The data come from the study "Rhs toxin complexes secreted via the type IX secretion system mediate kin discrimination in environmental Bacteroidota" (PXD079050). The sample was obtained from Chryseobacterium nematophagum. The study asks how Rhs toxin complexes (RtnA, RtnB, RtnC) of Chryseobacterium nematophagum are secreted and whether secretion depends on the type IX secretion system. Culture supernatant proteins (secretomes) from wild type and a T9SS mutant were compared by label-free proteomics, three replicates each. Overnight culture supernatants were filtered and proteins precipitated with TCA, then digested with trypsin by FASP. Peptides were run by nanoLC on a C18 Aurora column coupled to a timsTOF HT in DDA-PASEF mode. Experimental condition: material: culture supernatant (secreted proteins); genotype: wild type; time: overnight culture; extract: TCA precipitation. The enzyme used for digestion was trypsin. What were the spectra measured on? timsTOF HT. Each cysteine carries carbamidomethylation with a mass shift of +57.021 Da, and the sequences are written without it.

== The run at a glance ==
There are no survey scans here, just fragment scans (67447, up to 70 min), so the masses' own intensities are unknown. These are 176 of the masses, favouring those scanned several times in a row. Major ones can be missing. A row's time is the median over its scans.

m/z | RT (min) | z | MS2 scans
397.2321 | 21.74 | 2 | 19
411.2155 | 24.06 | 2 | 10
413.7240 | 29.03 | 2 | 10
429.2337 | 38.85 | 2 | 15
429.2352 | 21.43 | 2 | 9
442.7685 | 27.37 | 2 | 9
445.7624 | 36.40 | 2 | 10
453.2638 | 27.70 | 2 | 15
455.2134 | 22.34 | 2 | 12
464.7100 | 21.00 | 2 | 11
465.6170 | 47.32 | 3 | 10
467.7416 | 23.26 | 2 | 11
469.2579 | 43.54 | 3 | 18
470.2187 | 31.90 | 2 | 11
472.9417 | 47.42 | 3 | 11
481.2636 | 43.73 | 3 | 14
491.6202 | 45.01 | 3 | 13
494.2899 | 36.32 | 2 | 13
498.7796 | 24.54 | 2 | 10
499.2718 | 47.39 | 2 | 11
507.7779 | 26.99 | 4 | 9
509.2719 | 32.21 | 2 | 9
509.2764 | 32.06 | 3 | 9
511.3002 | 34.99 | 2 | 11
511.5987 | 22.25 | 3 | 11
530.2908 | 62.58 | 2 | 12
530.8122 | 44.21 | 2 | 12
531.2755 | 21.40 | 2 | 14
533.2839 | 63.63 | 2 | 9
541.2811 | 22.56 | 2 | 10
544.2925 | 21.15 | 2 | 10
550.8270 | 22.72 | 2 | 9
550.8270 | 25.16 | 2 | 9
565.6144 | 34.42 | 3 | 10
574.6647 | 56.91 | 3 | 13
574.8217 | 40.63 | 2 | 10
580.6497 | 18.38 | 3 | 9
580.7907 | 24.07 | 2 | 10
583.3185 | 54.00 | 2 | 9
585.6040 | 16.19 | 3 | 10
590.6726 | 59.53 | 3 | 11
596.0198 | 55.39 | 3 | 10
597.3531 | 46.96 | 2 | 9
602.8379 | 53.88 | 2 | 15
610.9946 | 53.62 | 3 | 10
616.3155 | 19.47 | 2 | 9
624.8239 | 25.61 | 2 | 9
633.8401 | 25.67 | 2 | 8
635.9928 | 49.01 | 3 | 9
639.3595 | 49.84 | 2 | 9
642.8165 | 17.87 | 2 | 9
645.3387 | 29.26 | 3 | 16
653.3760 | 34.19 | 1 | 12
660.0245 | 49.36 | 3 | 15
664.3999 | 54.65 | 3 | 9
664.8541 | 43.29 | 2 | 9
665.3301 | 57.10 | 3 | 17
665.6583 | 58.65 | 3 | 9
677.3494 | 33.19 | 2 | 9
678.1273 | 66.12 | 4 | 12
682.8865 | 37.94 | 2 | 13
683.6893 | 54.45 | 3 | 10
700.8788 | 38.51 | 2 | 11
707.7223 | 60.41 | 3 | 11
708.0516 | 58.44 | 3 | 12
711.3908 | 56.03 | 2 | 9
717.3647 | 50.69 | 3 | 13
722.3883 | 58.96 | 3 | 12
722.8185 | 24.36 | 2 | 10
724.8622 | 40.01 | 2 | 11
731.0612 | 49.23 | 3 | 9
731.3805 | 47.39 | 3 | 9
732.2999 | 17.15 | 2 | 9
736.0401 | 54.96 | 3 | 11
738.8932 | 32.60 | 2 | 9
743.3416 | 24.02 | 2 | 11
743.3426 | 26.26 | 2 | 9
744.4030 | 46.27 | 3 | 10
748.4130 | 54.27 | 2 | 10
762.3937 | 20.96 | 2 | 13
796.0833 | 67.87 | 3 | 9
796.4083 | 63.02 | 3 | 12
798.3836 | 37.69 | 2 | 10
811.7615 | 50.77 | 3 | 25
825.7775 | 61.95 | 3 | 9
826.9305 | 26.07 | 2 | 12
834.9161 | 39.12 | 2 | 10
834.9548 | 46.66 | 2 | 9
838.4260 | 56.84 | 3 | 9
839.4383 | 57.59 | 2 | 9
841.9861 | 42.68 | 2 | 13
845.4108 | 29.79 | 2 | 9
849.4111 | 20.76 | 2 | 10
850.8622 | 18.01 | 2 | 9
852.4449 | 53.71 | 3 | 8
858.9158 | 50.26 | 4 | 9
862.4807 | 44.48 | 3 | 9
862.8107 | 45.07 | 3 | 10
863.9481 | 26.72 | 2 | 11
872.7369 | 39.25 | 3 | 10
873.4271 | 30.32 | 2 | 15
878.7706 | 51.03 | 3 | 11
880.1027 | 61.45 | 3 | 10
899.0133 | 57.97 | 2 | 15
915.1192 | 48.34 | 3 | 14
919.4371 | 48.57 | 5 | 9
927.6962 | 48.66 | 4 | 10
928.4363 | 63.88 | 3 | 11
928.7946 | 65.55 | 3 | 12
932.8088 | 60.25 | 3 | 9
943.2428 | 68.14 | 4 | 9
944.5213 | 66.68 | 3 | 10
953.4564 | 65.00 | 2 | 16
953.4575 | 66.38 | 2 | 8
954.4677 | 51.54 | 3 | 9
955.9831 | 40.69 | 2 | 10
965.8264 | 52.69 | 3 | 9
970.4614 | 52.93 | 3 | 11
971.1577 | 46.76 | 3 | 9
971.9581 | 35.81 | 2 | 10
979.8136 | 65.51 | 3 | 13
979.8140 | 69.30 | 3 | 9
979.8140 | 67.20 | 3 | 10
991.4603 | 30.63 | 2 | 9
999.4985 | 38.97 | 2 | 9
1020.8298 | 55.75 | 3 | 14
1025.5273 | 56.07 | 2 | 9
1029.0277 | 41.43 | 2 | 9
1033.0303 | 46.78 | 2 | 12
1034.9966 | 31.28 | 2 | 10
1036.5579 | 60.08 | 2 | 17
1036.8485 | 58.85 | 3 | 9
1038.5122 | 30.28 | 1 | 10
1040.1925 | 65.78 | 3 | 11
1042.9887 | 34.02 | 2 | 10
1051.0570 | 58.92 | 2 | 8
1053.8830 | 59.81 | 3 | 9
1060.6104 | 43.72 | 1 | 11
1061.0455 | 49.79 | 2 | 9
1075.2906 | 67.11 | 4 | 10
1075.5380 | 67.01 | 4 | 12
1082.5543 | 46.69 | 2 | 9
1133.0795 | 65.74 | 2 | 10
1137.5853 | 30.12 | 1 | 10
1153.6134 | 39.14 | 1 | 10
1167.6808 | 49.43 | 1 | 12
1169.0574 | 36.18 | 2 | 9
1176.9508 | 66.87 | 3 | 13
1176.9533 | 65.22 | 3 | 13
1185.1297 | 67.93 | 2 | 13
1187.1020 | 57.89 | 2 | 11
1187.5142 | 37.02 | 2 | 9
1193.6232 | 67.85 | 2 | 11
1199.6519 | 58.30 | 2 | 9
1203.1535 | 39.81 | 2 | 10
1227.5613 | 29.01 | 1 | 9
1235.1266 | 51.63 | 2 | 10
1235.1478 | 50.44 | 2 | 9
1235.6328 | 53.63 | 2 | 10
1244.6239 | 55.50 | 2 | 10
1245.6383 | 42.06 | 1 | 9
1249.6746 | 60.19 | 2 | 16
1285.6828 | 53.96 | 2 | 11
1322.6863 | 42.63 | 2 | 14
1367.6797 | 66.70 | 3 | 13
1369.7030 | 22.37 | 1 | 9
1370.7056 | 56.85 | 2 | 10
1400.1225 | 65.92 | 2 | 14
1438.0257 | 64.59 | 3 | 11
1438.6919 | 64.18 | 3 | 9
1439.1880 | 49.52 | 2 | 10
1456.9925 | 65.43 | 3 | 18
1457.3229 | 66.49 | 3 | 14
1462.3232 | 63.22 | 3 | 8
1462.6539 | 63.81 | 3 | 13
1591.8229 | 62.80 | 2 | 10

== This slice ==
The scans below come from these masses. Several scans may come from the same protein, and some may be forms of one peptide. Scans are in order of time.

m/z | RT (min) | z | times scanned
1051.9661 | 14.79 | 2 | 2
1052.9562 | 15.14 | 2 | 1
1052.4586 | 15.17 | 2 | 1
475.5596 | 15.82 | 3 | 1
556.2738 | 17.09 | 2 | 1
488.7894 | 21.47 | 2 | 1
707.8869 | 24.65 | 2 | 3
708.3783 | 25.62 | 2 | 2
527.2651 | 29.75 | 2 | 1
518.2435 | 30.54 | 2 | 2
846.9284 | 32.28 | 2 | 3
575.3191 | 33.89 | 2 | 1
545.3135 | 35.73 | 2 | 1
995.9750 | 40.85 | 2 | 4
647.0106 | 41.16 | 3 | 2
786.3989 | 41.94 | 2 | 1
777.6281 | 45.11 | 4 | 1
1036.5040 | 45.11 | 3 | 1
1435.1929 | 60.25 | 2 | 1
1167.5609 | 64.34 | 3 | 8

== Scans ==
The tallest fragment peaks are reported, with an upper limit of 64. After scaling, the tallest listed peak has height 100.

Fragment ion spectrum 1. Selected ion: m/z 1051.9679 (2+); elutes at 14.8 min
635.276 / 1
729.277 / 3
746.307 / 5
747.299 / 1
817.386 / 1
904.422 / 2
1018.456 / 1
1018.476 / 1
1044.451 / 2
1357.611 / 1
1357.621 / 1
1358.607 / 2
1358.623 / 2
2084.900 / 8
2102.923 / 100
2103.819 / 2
Shortlist:
- NNTSNSQPQNNSNQQQSGR	possible, 60%
Protein: Translation initiation factor IF-2 (D1632_09330, A0A3M7LAM7), if the peptide is right
Interpreted peaks: 2102.923 is prec | 746.307 is b7 | 729.277 is b7-NH3 | 1358.623 is y12 M+1 | 904.422 is y8 | 1357.621 is y12 | 1018.476 is y9 | 817.386 is y7

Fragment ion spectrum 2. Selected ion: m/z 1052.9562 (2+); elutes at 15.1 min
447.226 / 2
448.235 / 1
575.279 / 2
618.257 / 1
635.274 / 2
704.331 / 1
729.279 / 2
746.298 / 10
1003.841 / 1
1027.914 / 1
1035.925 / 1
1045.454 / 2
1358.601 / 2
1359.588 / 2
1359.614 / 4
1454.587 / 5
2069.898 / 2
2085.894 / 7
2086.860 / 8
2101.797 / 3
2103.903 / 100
Shortlist:
- NNTSNSQPQNNSNQ[Deamidated]QQSGR picked at isotope +1	possible, 45%
- NNTSNSQPQNN[Deamidated]SNQQQSGR picked at isotope +1	unlikely, 10%
- NNTSNSQPQ[Deamidated]NNSNQ[Deamidated]QQSGR	unlikely, 5%
- NNTSNSQPQNNSN[Deamidated]Q[Deamidated]QQSGR	unlikely, 5%
Protein: Translation initiation factor IF-2 (D1632_09330, A0A3M7LAM7), if the peptide is right
Interpreted peaks (first sequence): 746.298 is b7 | 1359.614 is y12 M+1 | 729.279 is b7-NH3 | 447.226 is y4 | 1358.601 is y12 | 575.279 is y5 | 704.331 is y6 | 618.257 is b6

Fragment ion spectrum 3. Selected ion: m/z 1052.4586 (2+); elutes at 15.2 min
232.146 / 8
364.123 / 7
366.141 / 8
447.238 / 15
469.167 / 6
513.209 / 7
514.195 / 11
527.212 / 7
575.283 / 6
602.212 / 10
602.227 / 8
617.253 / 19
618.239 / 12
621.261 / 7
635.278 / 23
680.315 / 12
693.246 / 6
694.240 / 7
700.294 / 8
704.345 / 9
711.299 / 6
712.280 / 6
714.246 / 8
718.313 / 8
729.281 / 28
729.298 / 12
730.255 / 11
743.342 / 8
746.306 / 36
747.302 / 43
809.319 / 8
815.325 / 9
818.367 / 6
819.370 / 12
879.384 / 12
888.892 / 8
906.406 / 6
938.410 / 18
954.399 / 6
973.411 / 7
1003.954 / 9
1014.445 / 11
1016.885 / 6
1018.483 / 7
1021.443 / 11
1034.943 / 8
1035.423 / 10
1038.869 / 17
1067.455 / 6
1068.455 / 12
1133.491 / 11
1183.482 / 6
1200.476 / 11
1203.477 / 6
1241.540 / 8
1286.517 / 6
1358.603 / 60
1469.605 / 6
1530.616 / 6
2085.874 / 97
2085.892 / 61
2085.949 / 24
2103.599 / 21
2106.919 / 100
Shortlist:
- NNTSNSQPQNNSNQ[Deamidated]QQSGR	possible, 50%
- NNTSNSQPQNNSN[Deamidated]QQQSGR	unlikely, 25%
- NNTSNSQPQNNSNQQ[Deamidated]QSGR	unlikely, 10%
- NNTSNSQPQNN[Deamidated]SNQQQSGR	unlikely, 5%
These differ only in where the modification sits.
Protein: Translation initiation factor IF-2 (D1632_09330, A0A3M7LAM7)
Interpreted peaks (first sequence): 1358.603 is y12 | 746.306 is b7 | 729.281 is b7-NH3 | 938.410 is y17++ | 447.238 is y4 | 618.239 is b6 | 879.384 is y16-NH3++ | 1068.455 is b10-NH3 | 1133.491 is y10 | 514.195 is b5-NH3 | 704.345 is y6 | 718.313 is a7 | 513.209 is b5-H2O | 954.399 is b9-NH3 | 1286.517 is b12 | 1067.455 is b10-H2O | 818.367 is y7 | 575.283 is y5

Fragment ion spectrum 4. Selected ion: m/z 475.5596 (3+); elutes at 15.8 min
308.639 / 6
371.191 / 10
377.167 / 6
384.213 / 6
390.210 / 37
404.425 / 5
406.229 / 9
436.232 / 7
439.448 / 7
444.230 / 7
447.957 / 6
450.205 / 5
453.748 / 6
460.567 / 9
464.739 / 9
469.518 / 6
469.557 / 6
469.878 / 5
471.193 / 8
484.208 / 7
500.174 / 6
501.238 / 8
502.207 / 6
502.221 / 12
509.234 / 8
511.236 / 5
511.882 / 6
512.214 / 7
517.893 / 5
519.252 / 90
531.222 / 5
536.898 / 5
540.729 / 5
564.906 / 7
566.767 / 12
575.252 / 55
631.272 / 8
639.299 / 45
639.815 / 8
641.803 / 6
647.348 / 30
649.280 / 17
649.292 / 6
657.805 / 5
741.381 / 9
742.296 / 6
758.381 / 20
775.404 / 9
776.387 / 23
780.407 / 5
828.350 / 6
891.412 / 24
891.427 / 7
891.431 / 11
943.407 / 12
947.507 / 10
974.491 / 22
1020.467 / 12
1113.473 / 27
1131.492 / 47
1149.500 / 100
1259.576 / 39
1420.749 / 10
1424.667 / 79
Shortlist:
- DIDEFSAELETR	possible, 40%
- TNGFNIRCISEN	unlikely, 20%
The fragments do not clearly separate these candidates.
Protein: Uncharacterized protein (D1632_04590, A0A3M7LG14), if the peptide is right
Interpreted peaks (first sequence): 1149.500 is b10 | 1131.492 is b10-H2O | 647.348 is y5 | 1020.467 is b9 | 469.557 is prec-H2O+++ | 469.878 is prec-NH3+++

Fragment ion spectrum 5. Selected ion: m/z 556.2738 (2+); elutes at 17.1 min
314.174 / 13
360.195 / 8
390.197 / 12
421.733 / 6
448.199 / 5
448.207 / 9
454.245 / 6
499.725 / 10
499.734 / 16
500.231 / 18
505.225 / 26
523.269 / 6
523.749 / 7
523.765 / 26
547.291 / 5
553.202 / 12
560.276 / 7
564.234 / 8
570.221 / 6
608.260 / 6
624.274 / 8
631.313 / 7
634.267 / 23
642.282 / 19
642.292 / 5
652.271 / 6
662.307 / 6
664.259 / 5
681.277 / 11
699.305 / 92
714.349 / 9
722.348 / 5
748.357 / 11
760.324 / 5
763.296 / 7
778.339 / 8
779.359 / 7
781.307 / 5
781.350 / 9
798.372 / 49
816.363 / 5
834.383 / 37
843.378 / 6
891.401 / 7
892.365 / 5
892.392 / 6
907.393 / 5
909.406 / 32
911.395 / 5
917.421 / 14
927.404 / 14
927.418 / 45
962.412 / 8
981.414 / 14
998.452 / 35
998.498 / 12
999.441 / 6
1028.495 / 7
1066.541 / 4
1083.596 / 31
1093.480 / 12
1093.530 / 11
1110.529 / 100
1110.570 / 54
Shortlist:
- IAEVGHDNEK	confident, 99%
Protein: TonB-dependent receptor (D1632_03045, A0A3M7LE06)
Interpreted peaks: 699.305 is y6 | 798.372 is y7 | 927.418 is y8 | 998.452 is y9 | 909.406 is y8-H2O | 505.225 is y4 | 642.282 is y5 | 500.231 is y9++ M+1 | 499.734 is y9++ | 981.414 is y9-NH3 | 314.174 is b3 | 390.197 is y3 | 781.350 is y7-NH3 | 624.274 is y5-H2O | 722.348 is b7

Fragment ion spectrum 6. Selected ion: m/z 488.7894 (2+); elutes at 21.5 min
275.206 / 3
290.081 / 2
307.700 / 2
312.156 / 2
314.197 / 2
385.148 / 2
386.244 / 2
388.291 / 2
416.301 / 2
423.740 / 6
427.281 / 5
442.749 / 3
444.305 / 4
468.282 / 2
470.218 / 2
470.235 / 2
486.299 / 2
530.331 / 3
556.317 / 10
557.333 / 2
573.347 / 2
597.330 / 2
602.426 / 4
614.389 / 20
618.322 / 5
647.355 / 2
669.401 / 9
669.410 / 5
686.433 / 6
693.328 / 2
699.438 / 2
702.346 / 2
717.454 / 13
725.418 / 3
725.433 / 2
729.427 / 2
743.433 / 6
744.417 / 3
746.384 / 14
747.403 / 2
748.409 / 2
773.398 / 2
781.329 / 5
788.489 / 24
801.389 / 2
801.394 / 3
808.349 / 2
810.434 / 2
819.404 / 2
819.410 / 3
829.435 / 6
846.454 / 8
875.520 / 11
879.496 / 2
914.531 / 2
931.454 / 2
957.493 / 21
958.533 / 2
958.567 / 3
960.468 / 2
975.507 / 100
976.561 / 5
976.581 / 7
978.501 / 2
Shortlist:
- TSADTILKK	confident, 99%
Protein: TonB-dependent receptor (D1632_03045, A0A3M7LE06)
Interpreted peaks: 788.489 is y7 | 717.454 is y6 | 875.520 is y8 | 602.426 is y5 | 275.206 is y2 | 388.291 is y3 | 699.438 is y6-H2O

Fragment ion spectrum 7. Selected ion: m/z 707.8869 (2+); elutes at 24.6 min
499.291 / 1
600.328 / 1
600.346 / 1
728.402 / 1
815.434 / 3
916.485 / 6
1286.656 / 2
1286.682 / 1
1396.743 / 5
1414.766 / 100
Shortlist:
- KAGEITSQINTPR	possible, 45%
- KAGEITSQLNTPR	possible, 45%
The I/L forms fit the peaks equally well.
Protein: YncE family protein (D1632_07235, A0A3M7LA37)
Interpreted peaks (first sequence): 1414.766 is prec | 916.485 is y8 | 815.434 is b8 | 600.346 is y5 | 728.402 is y6 | 499.291 is b5 | 600.328 is b6 | 1286.682 is y12

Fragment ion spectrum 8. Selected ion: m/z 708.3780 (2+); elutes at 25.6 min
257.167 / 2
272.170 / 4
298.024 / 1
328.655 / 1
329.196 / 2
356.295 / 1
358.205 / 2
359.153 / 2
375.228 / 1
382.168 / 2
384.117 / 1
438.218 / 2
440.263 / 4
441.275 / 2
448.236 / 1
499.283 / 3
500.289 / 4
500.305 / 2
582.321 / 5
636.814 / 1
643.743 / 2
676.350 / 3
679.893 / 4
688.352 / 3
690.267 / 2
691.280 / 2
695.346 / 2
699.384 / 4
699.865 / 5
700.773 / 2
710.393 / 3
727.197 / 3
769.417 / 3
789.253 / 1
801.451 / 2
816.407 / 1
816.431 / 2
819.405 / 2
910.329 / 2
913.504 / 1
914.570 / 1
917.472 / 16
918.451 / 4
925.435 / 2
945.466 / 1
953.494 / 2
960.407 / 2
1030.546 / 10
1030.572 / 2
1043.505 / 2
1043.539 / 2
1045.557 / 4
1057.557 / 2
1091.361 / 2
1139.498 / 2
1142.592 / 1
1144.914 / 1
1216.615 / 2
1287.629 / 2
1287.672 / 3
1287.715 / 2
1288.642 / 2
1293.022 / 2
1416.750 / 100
Shortlist:
- KAGEITSQ[Deamidated]INTPR	unlikely, 35%
- KAGEITSQ[Deamidated]LNTPR	unlikely, 35%
The I/L forms fit the peaks equally well.
Protein: YncE family protein (D1632_07235, A0A3M7LA37), if the peptide is right
Interpreted peaks (first sequence): 917.472 is y8 | 1030.546 is y9 | 582.321 is b6-H2O | 699.865 is prec-NH3++ | 699.384 is prec-H2O++ | 272.170 is y2 | 1287.672 is y12 | 499.283 is b5 | 1216.615 is y11 | 816.431 is y7 | 1043.539 is b10 | 816.407 is b8

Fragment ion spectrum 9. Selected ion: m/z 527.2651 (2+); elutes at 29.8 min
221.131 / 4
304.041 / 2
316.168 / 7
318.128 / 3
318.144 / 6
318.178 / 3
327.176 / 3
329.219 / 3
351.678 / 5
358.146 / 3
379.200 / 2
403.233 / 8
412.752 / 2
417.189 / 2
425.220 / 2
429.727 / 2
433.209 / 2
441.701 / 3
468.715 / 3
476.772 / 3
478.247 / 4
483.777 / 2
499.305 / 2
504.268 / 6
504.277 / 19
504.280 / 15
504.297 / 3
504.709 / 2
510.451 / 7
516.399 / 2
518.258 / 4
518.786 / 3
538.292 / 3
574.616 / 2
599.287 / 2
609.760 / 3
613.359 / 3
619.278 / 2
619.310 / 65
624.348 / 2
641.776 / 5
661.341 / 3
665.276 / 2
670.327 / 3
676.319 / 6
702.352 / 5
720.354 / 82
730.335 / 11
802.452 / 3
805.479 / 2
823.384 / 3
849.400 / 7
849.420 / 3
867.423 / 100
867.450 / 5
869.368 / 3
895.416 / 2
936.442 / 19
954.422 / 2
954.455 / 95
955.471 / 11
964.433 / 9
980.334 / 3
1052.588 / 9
Shortlist:
- VSFTDTVER	confident, 99%
Protein: YncE family protein (D1632_07235, A0A3M7LA37)
Interpreted peaks: 867.423 is y7 | 954.455 is y8 | 720.354 is y6 | 619.310 is y5 | 936.442 is y8-H2O | 504.277 is y4 | 403.233 is y3 | 316.168 is b3-H2O | 702.352 is y6-H2O | 351.678 is y6-H2O++ | 518.258 is prec-H2O++ | 318.128 is int(TDT) | 849.420 is y7-H2O

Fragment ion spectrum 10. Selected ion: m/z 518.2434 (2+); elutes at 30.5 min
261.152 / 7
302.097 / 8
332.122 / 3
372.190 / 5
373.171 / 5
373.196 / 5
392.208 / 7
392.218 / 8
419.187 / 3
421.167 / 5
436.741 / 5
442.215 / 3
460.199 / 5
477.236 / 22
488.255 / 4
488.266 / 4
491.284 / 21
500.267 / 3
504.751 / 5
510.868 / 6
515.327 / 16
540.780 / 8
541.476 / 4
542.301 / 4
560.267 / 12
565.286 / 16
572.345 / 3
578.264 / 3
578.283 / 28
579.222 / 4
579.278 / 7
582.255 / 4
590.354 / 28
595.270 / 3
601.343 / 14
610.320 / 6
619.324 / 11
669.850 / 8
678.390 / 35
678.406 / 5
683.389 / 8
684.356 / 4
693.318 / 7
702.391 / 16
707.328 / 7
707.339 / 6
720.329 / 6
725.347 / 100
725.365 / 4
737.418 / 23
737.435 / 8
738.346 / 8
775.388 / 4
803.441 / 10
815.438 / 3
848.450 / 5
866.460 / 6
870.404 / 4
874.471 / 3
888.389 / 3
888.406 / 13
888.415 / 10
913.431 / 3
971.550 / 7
Shortlist:
- FYFTSENK	confident, 99%
Protein: YncE family protein (D1632_07235, A0A3M7LA37)
Interpreted peaks: 725.347 is y6 | 578.283 is y5 | 477.236 is y4 | 888.406 is y7 | 560.267 is y5-H2O | 261.152 is y2 | 707.339 is y6-H2O | 460.199 is y4-NH3 | 373.171 is y3-NH3 | 372.190 is y3-H2O | 870.404 is y7-H2O

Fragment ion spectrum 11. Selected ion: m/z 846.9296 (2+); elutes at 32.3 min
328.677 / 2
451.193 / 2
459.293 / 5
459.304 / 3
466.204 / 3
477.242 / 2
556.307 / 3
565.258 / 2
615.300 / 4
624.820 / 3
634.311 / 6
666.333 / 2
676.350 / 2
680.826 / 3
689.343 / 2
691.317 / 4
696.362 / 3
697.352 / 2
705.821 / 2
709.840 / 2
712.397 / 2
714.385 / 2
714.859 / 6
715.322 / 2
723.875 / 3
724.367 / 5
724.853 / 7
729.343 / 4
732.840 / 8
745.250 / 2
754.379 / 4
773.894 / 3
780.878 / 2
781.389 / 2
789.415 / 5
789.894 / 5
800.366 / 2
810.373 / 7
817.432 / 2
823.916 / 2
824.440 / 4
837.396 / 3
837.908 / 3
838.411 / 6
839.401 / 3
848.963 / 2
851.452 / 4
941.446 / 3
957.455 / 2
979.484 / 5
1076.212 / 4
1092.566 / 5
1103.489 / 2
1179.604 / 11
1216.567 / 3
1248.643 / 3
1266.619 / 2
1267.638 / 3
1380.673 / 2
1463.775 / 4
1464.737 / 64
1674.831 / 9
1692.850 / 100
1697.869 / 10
Shortlist:
- DLPTSSIENYNPSKK	confident, 99%
Protein: TonB-dependent receptor (D1632_03045, A0A3M7LE06)
Interpreted peaks: 1692.850 is prec | 1464.737 is y13 | 1179.604 is y10 | 838.411 is prec-NH3++ | 459.293 is y4 | 789.415 is y14++ | 979.484 is y8 | 1092.566 is y9 | 615.300 is int(PTSSIE) | 556.307 is y5-NH3 | 696.362 is b7-H2O | 624.820 is y11-H2O++ | 1103.489 is b10-NH3 | 957.455 is b9

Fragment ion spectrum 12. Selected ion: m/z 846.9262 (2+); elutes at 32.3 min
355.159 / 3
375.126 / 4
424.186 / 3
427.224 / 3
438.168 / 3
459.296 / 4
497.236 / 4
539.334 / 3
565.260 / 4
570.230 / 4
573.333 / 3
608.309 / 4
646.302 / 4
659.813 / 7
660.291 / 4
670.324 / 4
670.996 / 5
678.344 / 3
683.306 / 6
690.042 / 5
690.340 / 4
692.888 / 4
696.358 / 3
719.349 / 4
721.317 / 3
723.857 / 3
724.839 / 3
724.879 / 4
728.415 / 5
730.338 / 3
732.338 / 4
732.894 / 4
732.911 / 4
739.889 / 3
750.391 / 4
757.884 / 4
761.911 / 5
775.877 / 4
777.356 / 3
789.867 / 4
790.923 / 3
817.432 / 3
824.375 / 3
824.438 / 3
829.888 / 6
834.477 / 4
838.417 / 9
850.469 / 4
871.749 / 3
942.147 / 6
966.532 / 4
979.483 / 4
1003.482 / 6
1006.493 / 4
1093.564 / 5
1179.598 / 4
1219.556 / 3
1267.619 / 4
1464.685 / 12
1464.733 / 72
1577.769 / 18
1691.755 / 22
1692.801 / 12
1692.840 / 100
The same precursor as scan 11 and at about the same time. The peaks in common include scan 11's y4, y8, y10 and y13.
Shortlist:
- DLPTSSIENYNPSKK	probable, 90%
Protein: TonB-dependent receptor (D1632_03045, A0A3M7LE06)
Interpreted peaks: 1692.840 is prec | 1464.733 is y13 | 838.417 is prec-NH3++ | 1179.598 is y10 | 979.483 is y8 | 459.296 is y4 | 427.224 is b4 | 696.358 is b7-H2O | 723.857 is y13-H2O++ | 573.333 is y5

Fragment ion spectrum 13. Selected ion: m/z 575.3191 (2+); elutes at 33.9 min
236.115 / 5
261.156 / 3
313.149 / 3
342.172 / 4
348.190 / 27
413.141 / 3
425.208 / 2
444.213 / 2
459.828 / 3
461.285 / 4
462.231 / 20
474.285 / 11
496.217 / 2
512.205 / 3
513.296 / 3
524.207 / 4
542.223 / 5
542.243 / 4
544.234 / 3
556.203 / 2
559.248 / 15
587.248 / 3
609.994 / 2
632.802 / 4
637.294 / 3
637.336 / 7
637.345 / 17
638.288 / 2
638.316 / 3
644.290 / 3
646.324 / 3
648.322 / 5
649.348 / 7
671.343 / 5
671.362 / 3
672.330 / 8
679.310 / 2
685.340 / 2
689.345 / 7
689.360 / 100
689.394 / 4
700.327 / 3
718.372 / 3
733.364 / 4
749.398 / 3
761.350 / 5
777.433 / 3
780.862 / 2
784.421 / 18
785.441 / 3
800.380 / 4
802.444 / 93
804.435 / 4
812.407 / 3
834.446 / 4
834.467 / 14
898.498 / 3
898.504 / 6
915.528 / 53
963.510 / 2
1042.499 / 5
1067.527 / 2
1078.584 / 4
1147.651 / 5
Shortlist:
- AYLLLNNSNK	confident, 99%
Protein: YncE family protein (D1632_07235, A0A3M7LA37)
Interpreted peaks: 689.360 is y6 | 802.444 is b7 | 915.528 is y8 | 348.190 is b3 | 462.231 is y4 | 559.248 is y5-NH3 | 672.330 is y6-NH3 | 671.343 is y6-H2O | 1078.584 is y9 | 898.498 is y8-NH3 | 261.156 is y2 | 444.213 is y4-H2O

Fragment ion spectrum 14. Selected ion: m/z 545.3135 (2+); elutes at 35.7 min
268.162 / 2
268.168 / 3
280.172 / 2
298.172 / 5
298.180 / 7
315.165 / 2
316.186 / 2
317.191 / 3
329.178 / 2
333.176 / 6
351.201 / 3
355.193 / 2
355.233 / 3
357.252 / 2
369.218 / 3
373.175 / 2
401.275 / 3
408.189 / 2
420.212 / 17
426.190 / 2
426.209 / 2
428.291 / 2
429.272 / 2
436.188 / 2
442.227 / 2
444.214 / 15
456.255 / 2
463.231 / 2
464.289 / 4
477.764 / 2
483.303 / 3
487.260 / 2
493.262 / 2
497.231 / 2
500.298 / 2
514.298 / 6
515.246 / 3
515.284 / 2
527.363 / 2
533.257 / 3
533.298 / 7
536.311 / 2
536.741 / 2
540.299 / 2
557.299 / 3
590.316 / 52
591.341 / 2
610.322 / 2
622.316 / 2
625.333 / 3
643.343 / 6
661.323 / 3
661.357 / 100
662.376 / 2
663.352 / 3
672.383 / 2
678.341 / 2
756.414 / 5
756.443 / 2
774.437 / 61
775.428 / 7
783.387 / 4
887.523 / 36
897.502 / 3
Shortlist:
- TTILAGISDAK	confident, 99%
Protein: YncE family protein (D1632_07235, A0A3M7LA37)
Interpreted peaks: 661.357 is y7 | 774.437 is y8 | 590.316 is y6 | 887.523 is y9 | 420.212 is y4 | 298.180 is b3-H2O | 533.298 is y5 | 333.176 is y3 | 643.343 is y7-H2O | 756.414 is y8-H2O | 355.233 is int(ILAG) | 401.275 is a4 | 429.272 is b4 | 316.186 is b3 | 500.298 is b5 | 373.175 is int(GISD) | 536.311 is prec-H2O++ | 515.284 is y5-H2O | 315.165 is y3-H2O

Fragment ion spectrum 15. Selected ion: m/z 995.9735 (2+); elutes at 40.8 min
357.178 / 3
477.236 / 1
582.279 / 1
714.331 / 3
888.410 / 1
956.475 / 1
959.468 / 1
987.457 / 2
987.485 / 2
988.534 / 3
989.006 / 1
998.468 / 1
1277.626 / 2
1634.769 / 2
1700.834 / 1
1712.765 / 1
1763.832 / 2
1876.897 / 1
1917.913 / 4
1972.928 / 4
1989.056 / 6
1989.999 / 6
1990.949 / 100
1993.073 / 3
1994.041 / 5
Shortlist:
- NLEIEN[Deamidated]NKFYFTSENK	probable, 85%
Protein: YncE family protein (D1632_07235, A0A3M7LA37)
Interpreted peaks: 1990.949 is prec | 357.178 is b3 | 714.331 is b6 | 1277.626 is y10 | 1763.832 is y14 | 987.457 is prec-NH3++ | 1634.769 is y13 | 477.236 is y4 | 582.279 is y9++ | 956.475 is b8 | 888.410 is y7 | 1876.897 is y15 | 1712.765 is b14-H2O

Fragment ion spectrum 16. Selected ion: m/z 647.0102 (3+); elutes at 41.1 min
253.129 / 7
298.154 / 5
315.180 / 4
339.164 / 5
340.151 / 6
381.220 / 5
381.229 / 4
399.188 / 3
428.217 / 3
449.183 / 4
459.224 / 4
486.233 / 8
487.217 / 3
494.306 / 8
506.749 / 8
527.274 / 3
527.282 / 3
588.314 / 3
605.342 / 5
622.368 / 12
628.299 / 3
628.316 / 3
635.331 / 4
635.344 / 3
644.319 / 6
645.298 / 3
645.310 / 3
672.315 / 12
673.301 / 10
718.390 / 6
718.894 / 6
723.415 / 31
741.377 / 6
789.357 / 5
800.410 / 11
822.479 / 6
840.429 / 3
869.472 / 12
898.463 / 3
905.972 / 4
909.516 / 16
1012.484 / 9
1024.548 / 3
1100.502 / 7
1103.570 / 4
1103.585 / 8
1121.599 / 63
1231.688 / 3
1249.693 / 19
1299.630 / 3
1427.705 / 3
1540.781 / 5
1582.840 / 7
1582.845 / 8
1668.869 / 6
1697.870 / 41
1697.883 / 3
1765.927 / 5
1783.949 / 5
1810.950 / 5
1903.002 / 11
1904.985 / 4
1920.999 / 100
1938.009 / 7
Shortlist: unknown

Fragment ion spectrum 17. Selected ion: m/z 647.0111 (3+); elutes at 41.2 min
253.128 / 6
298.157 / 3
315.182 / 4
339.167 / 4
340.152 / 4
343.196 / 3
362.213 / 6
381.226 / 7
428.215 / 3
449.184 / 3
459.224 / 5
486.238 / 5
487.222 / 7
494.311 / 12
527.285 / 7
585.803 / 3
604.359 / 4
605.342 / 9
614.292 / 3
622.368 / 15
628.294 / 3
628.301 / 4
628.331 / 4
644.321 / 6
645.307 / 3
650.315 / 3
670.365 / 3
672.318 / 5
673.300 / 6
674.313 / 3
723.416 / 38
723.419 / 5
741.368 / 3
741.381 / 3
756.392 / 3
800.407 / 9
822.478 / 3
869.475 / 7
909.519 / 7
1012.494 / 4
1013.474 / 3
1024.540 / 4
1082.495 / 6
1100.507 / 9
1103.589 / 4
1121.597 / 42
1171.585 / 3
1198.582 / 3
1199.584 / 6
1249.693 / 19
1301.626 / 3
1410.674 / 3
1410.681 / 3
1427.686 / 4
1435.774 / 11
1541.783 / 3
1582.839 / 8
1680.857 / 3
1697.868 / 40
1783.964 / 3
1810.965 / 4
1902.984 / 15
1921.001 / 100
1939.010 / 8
Shortlist: unknown

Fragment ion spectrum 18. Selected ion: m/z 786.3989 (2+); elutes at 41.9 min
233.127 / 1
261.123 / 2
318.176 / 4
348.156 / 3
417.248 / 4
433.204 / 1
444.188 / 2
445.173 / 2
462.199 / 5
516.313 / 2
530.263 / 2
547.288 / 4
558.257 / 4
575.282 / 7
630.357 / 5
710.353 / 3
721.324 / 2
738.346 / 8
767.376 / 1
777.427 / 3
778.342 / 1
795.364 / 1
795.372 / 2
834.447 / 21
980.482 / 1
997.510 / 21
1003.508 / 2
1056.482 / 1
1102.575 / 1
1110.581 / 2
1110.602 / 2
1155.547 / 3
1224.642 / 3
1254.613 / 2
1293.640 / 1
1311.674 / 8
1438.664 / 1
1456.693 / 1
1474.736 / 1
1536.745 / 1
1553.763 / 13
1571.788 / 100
Shortlist:
- PYSNLYGFNVVNGK	confident, 99%
Protein: YncE family protein (D1632_07235, A0A3M7LA37)
Interpreted peaks: 1571.788 is prec | 997.510 is y9 | 834.447 is y8 | 738.346 is b6 | 1311.674 is y12 | 575.282 is b5 | 462.199 is b4 | 630.357 is y6 | 318.176 is y3 | 547.288 is y10-NH3++ | 417.248 is y4 | 558.257 is b5-NH3 | 777.427 is y7 | 1224.642 is y11 | 710.353 is a6 | 348.156 is b3 | 1155.547 is b10 | 1254.613 is b11 | 261.123 is b2 | 444.188 is b4-H2O | 721.324 is b6-NH3 | 516.313 is y5 | 1110.602 is y10 | 445.173 is b4-NH3 | 778.342 is b7-NH3 | 980.482 is y9-NH3 | 1474.736 is y13 | 795.364 is b7 | 767.376 is a7 | 1056.482 is b9 | 233.127 is a2

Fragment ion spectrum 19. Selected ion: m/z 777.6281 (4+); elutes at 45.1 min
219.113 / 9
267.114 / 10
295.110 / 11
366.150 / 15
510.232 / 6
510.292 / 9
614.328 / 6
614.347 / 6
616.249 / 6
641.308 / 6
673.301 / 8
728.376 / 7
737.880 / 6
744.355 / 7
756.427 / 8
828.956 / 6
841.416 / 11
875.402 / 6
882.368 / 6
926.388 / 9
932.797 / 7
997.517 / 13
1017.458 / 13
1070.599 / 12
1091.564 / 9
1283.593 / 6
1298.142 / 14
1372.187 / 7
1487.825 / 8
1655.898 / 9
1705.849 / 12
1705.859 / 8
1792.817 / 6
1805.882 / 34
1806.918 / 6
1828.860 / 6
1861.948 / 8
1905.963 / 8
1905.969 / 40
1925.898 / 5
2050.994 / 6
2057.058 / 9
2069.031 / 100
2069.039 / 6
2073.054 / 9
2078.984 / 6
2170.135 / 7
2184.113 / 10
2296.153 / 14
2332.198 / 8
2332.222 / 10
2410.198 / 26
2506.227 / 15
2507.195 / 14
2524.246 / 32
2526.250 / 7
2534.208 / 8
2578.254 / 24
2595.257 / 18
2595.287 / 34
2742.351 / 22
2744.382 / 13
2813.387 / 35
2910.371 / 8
Shortlist:
- YMAFANNNIYVTNDKYDGEKFVSIYK	confident, 99%
Protein: YncE family protein (D1632_07235, A0A3M7LA37)
Interpreted peaks: 2069.031 is y17 | 2813.387 is y24 | 2595.287 is y22 | 2524.246 is y21 | 2410.198 is y20 | 2578.254 is y22-NH3 | 2742.351 is y23 | 366.150 is b3 | 2506.227 is y21-H2O | 1298.142 is y22++ | 2507.195 is y21-NH3 | 2296.153 is y19 | 1070.599 is y9 | 1705.849 is y14 | 295.110 is b2 | 267.114 is a2 | 926.388 is b8 | 510.292 is y4 | 219.113 is int(AF) | 1091.564 is y18++ | 756.427 is y6 | 1905.963 is y16 | 1283.593 is b11-H2O | 1806.918 is y15

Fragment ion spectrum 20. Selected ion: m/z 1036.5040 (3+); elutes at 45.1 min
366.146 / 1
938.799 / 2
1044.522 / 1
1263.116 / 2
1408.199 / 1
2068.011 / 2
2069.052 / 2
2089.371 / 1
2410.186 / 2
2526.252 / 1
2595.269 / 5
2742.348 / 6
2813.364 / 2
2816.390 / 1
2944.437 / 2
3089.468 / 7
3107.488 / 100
The same neutral mass as scan 19, at another charge and at about the same time. Shared peaks include scan 19's b3, y17, y20, y22, y23 and y24.
Shortlist:
- YMAFANNNIYVTNDKYDGEKFVSIYK	possible, 60%
Protein: YncE family protein (D1632_07235, A0A3M7LA37), if the peptide is right
Interpreted peaks: 3107.488 is prec | 2742.348 is y23 | 2595.269 is y22 | 2813.364 is y24 | 2069.052 is y17 | 2944.437 is y25 | 2410.186 is y20 | 366.146 is b3

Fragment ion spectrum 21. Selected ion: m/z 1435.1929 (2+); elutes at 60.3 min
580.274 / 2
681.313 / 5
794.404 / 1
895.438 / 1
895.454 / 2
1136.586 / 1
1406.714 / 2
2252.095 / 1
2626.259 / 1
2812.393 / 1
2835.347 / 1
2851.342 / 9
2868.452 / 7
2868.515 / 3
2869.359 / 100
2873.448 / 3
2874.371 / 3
Shortlist:
- QDNIFSANNSGSNLGDVLQTITFNGDK	probable, 90%
Protein: YncE family protein (D1632_07235, A0A3M7LA37)
Interpreted peaks: 2869.359 is prec | 681.313 is y6 | 580.274 is y5 | 895.454 is y8 | 1136.586 is y10 | 2626.259 is y25 | 2252.095 is y22 | 794.404 is y7

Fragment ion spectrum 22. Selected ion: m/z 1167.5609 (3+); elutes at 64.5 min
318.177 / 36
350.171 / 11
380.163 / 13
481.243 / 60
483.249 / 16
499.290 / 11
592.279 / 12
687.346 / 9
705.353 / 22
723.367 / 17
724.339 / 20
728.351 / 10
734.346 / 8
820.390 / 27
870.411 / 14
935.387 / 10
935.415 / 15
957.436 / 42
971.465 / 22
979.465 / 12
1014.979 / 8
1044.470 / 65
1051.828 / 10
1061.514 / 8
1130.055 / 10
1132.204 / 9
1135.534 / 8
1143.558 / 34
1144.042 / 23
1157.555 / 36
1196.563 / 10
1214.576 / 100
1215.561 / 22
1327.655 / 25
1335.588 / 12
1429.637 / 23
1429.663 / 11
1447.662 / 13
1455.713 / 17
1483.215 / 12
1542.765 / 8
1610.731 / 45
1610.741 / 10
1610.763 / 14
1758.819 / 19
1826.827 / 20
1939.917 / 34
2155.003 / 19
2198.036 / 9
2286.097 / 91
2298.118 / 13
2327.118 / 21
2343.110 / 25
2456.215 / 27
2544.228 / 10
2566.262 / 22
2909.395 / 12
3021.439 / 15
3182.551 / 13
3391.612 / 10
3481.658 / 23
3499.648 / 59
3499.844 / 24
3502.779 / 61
Shortlist: no confident match
Several fragments fit a peptide of similar m/z: SYVGQGLDDPNSTIYFSISQLGLSSM[Oxidation]EIYGNK/3 at m/z 1167.22, with 318.177 is y3 | 350.171 is b3 | 481.243 is y4 | 705.353 is b7 | 723.367 is y6 | 935.415 is b9 | 957.436 is y8 | 1044.470 is y9 | 1157.555 is y10 | 1214.576 is y11 | 1327.655 is y12 | 1447.662 is b14 | 1455.713 is y13 | 1610.731 is b15 | 2286.097 is b21 | 2343.110 is b22

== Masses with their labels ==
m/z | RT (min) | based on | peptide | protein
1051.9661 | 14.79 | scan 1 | NNTSNSQPQNNSNQQQSGR (uncertain) | Translation initiation factor IF-2 (A0A3M7LAM7), if the peptide is right
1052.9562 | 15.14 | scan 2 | NNTSNSQPQNNSNQ[Deamidated]QQSGR picked at isotope +1 (only a guess) | Translation initiation factor IF-2 (A0A3M7LAM7), if the peptide is right
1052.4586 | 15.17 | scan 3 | NNTSNSQPQNNSNQ[Deamidated]QQSGR (site uncertain) | Translation initiation factor IF-2 (A0A3M7LAM7)
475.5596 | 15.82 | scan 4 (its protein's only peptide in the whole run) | DIDEFSAELETR (only a guess) | Uncharacterized protein (A0A3M7LG14), if the peptide is right (rests on one peptide)
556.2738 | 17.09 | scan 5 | IAEVGHDNEK | TonB-dependent receptor (A0A3M7LE06)
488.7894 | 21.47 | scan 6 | TSADTILKK | TonB-dependent receptor (A0A3M7LE06)
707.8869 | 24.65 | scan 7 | KAGEITSQINTPR (I or L uncertain) | YncE family protein (A0A3M7LA37)
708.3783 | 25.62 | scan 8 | KAGEITSQ[Deamidated]INTPR (only a guess) | YncE family protein (A0A3M7LA37), if the peptide is right
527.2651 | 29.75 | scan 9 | VSFTDTVER | YncE family protein (A0A3M7LA37)
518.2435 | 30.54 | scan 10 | FYFTSENK | YncE family protein (A0A3M7LA37)
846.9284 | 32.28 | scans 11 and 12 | DLPTSSIENYNPSKK | TonB-dependent receptor (A0A3M7LE06)
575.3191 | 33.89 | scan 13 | AYLLLNNSNK | YncE family protein (A0A3M7LA37)
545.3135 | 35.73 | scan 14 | TTILAGISDAK | YncE family protein (A0A3M7LA37)
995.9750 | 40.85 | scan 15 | NLEIEN[Deamidated]NKFYFTSENK | YncE family protein (A0A3M7LA37)
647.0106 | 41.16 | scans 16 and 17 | unassigned | -
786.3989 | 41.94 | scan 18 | PYSNLYGFNVVNGK | YncE family protein (A0A3M7LA37)
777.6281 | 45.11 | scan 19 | YMAFANNNIYVTNDKYDGEKFVSIYK | YncE family protein (A0A3M7LA37)
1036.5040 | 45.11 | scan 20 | YMAFANNNIYVTNDKYDGEKFVSIYK (uncertain) | YncE family protein (A0A3M7LA37), if the peptide is right
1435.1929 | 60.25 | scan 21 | QDNIFSANNSGSNLGDVLQTITFNGDK | YncE family protein (A0A3M7LA37)
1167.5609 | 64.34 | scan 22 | unassigned | -

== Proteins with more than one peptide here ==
- Scans 5, 6, 11 and 12: 3 peptides of TonB-dependent receptor (D1632_03045, A0A3M7LE06). These scans cover residues 82-91, 111-125 and 172-180 of its 895 residues.
- Scans 7, 9, 10, 13, 14, 15, 18, 19 and 21: 9 peptides of YncE family protein (D1632_07235, A0A3M7LA37). These scans cover residues 63-99, 110-148, 158-166, 242-268 and 293-306 of its 346 residues. Scans 8 and 20 may belong here too.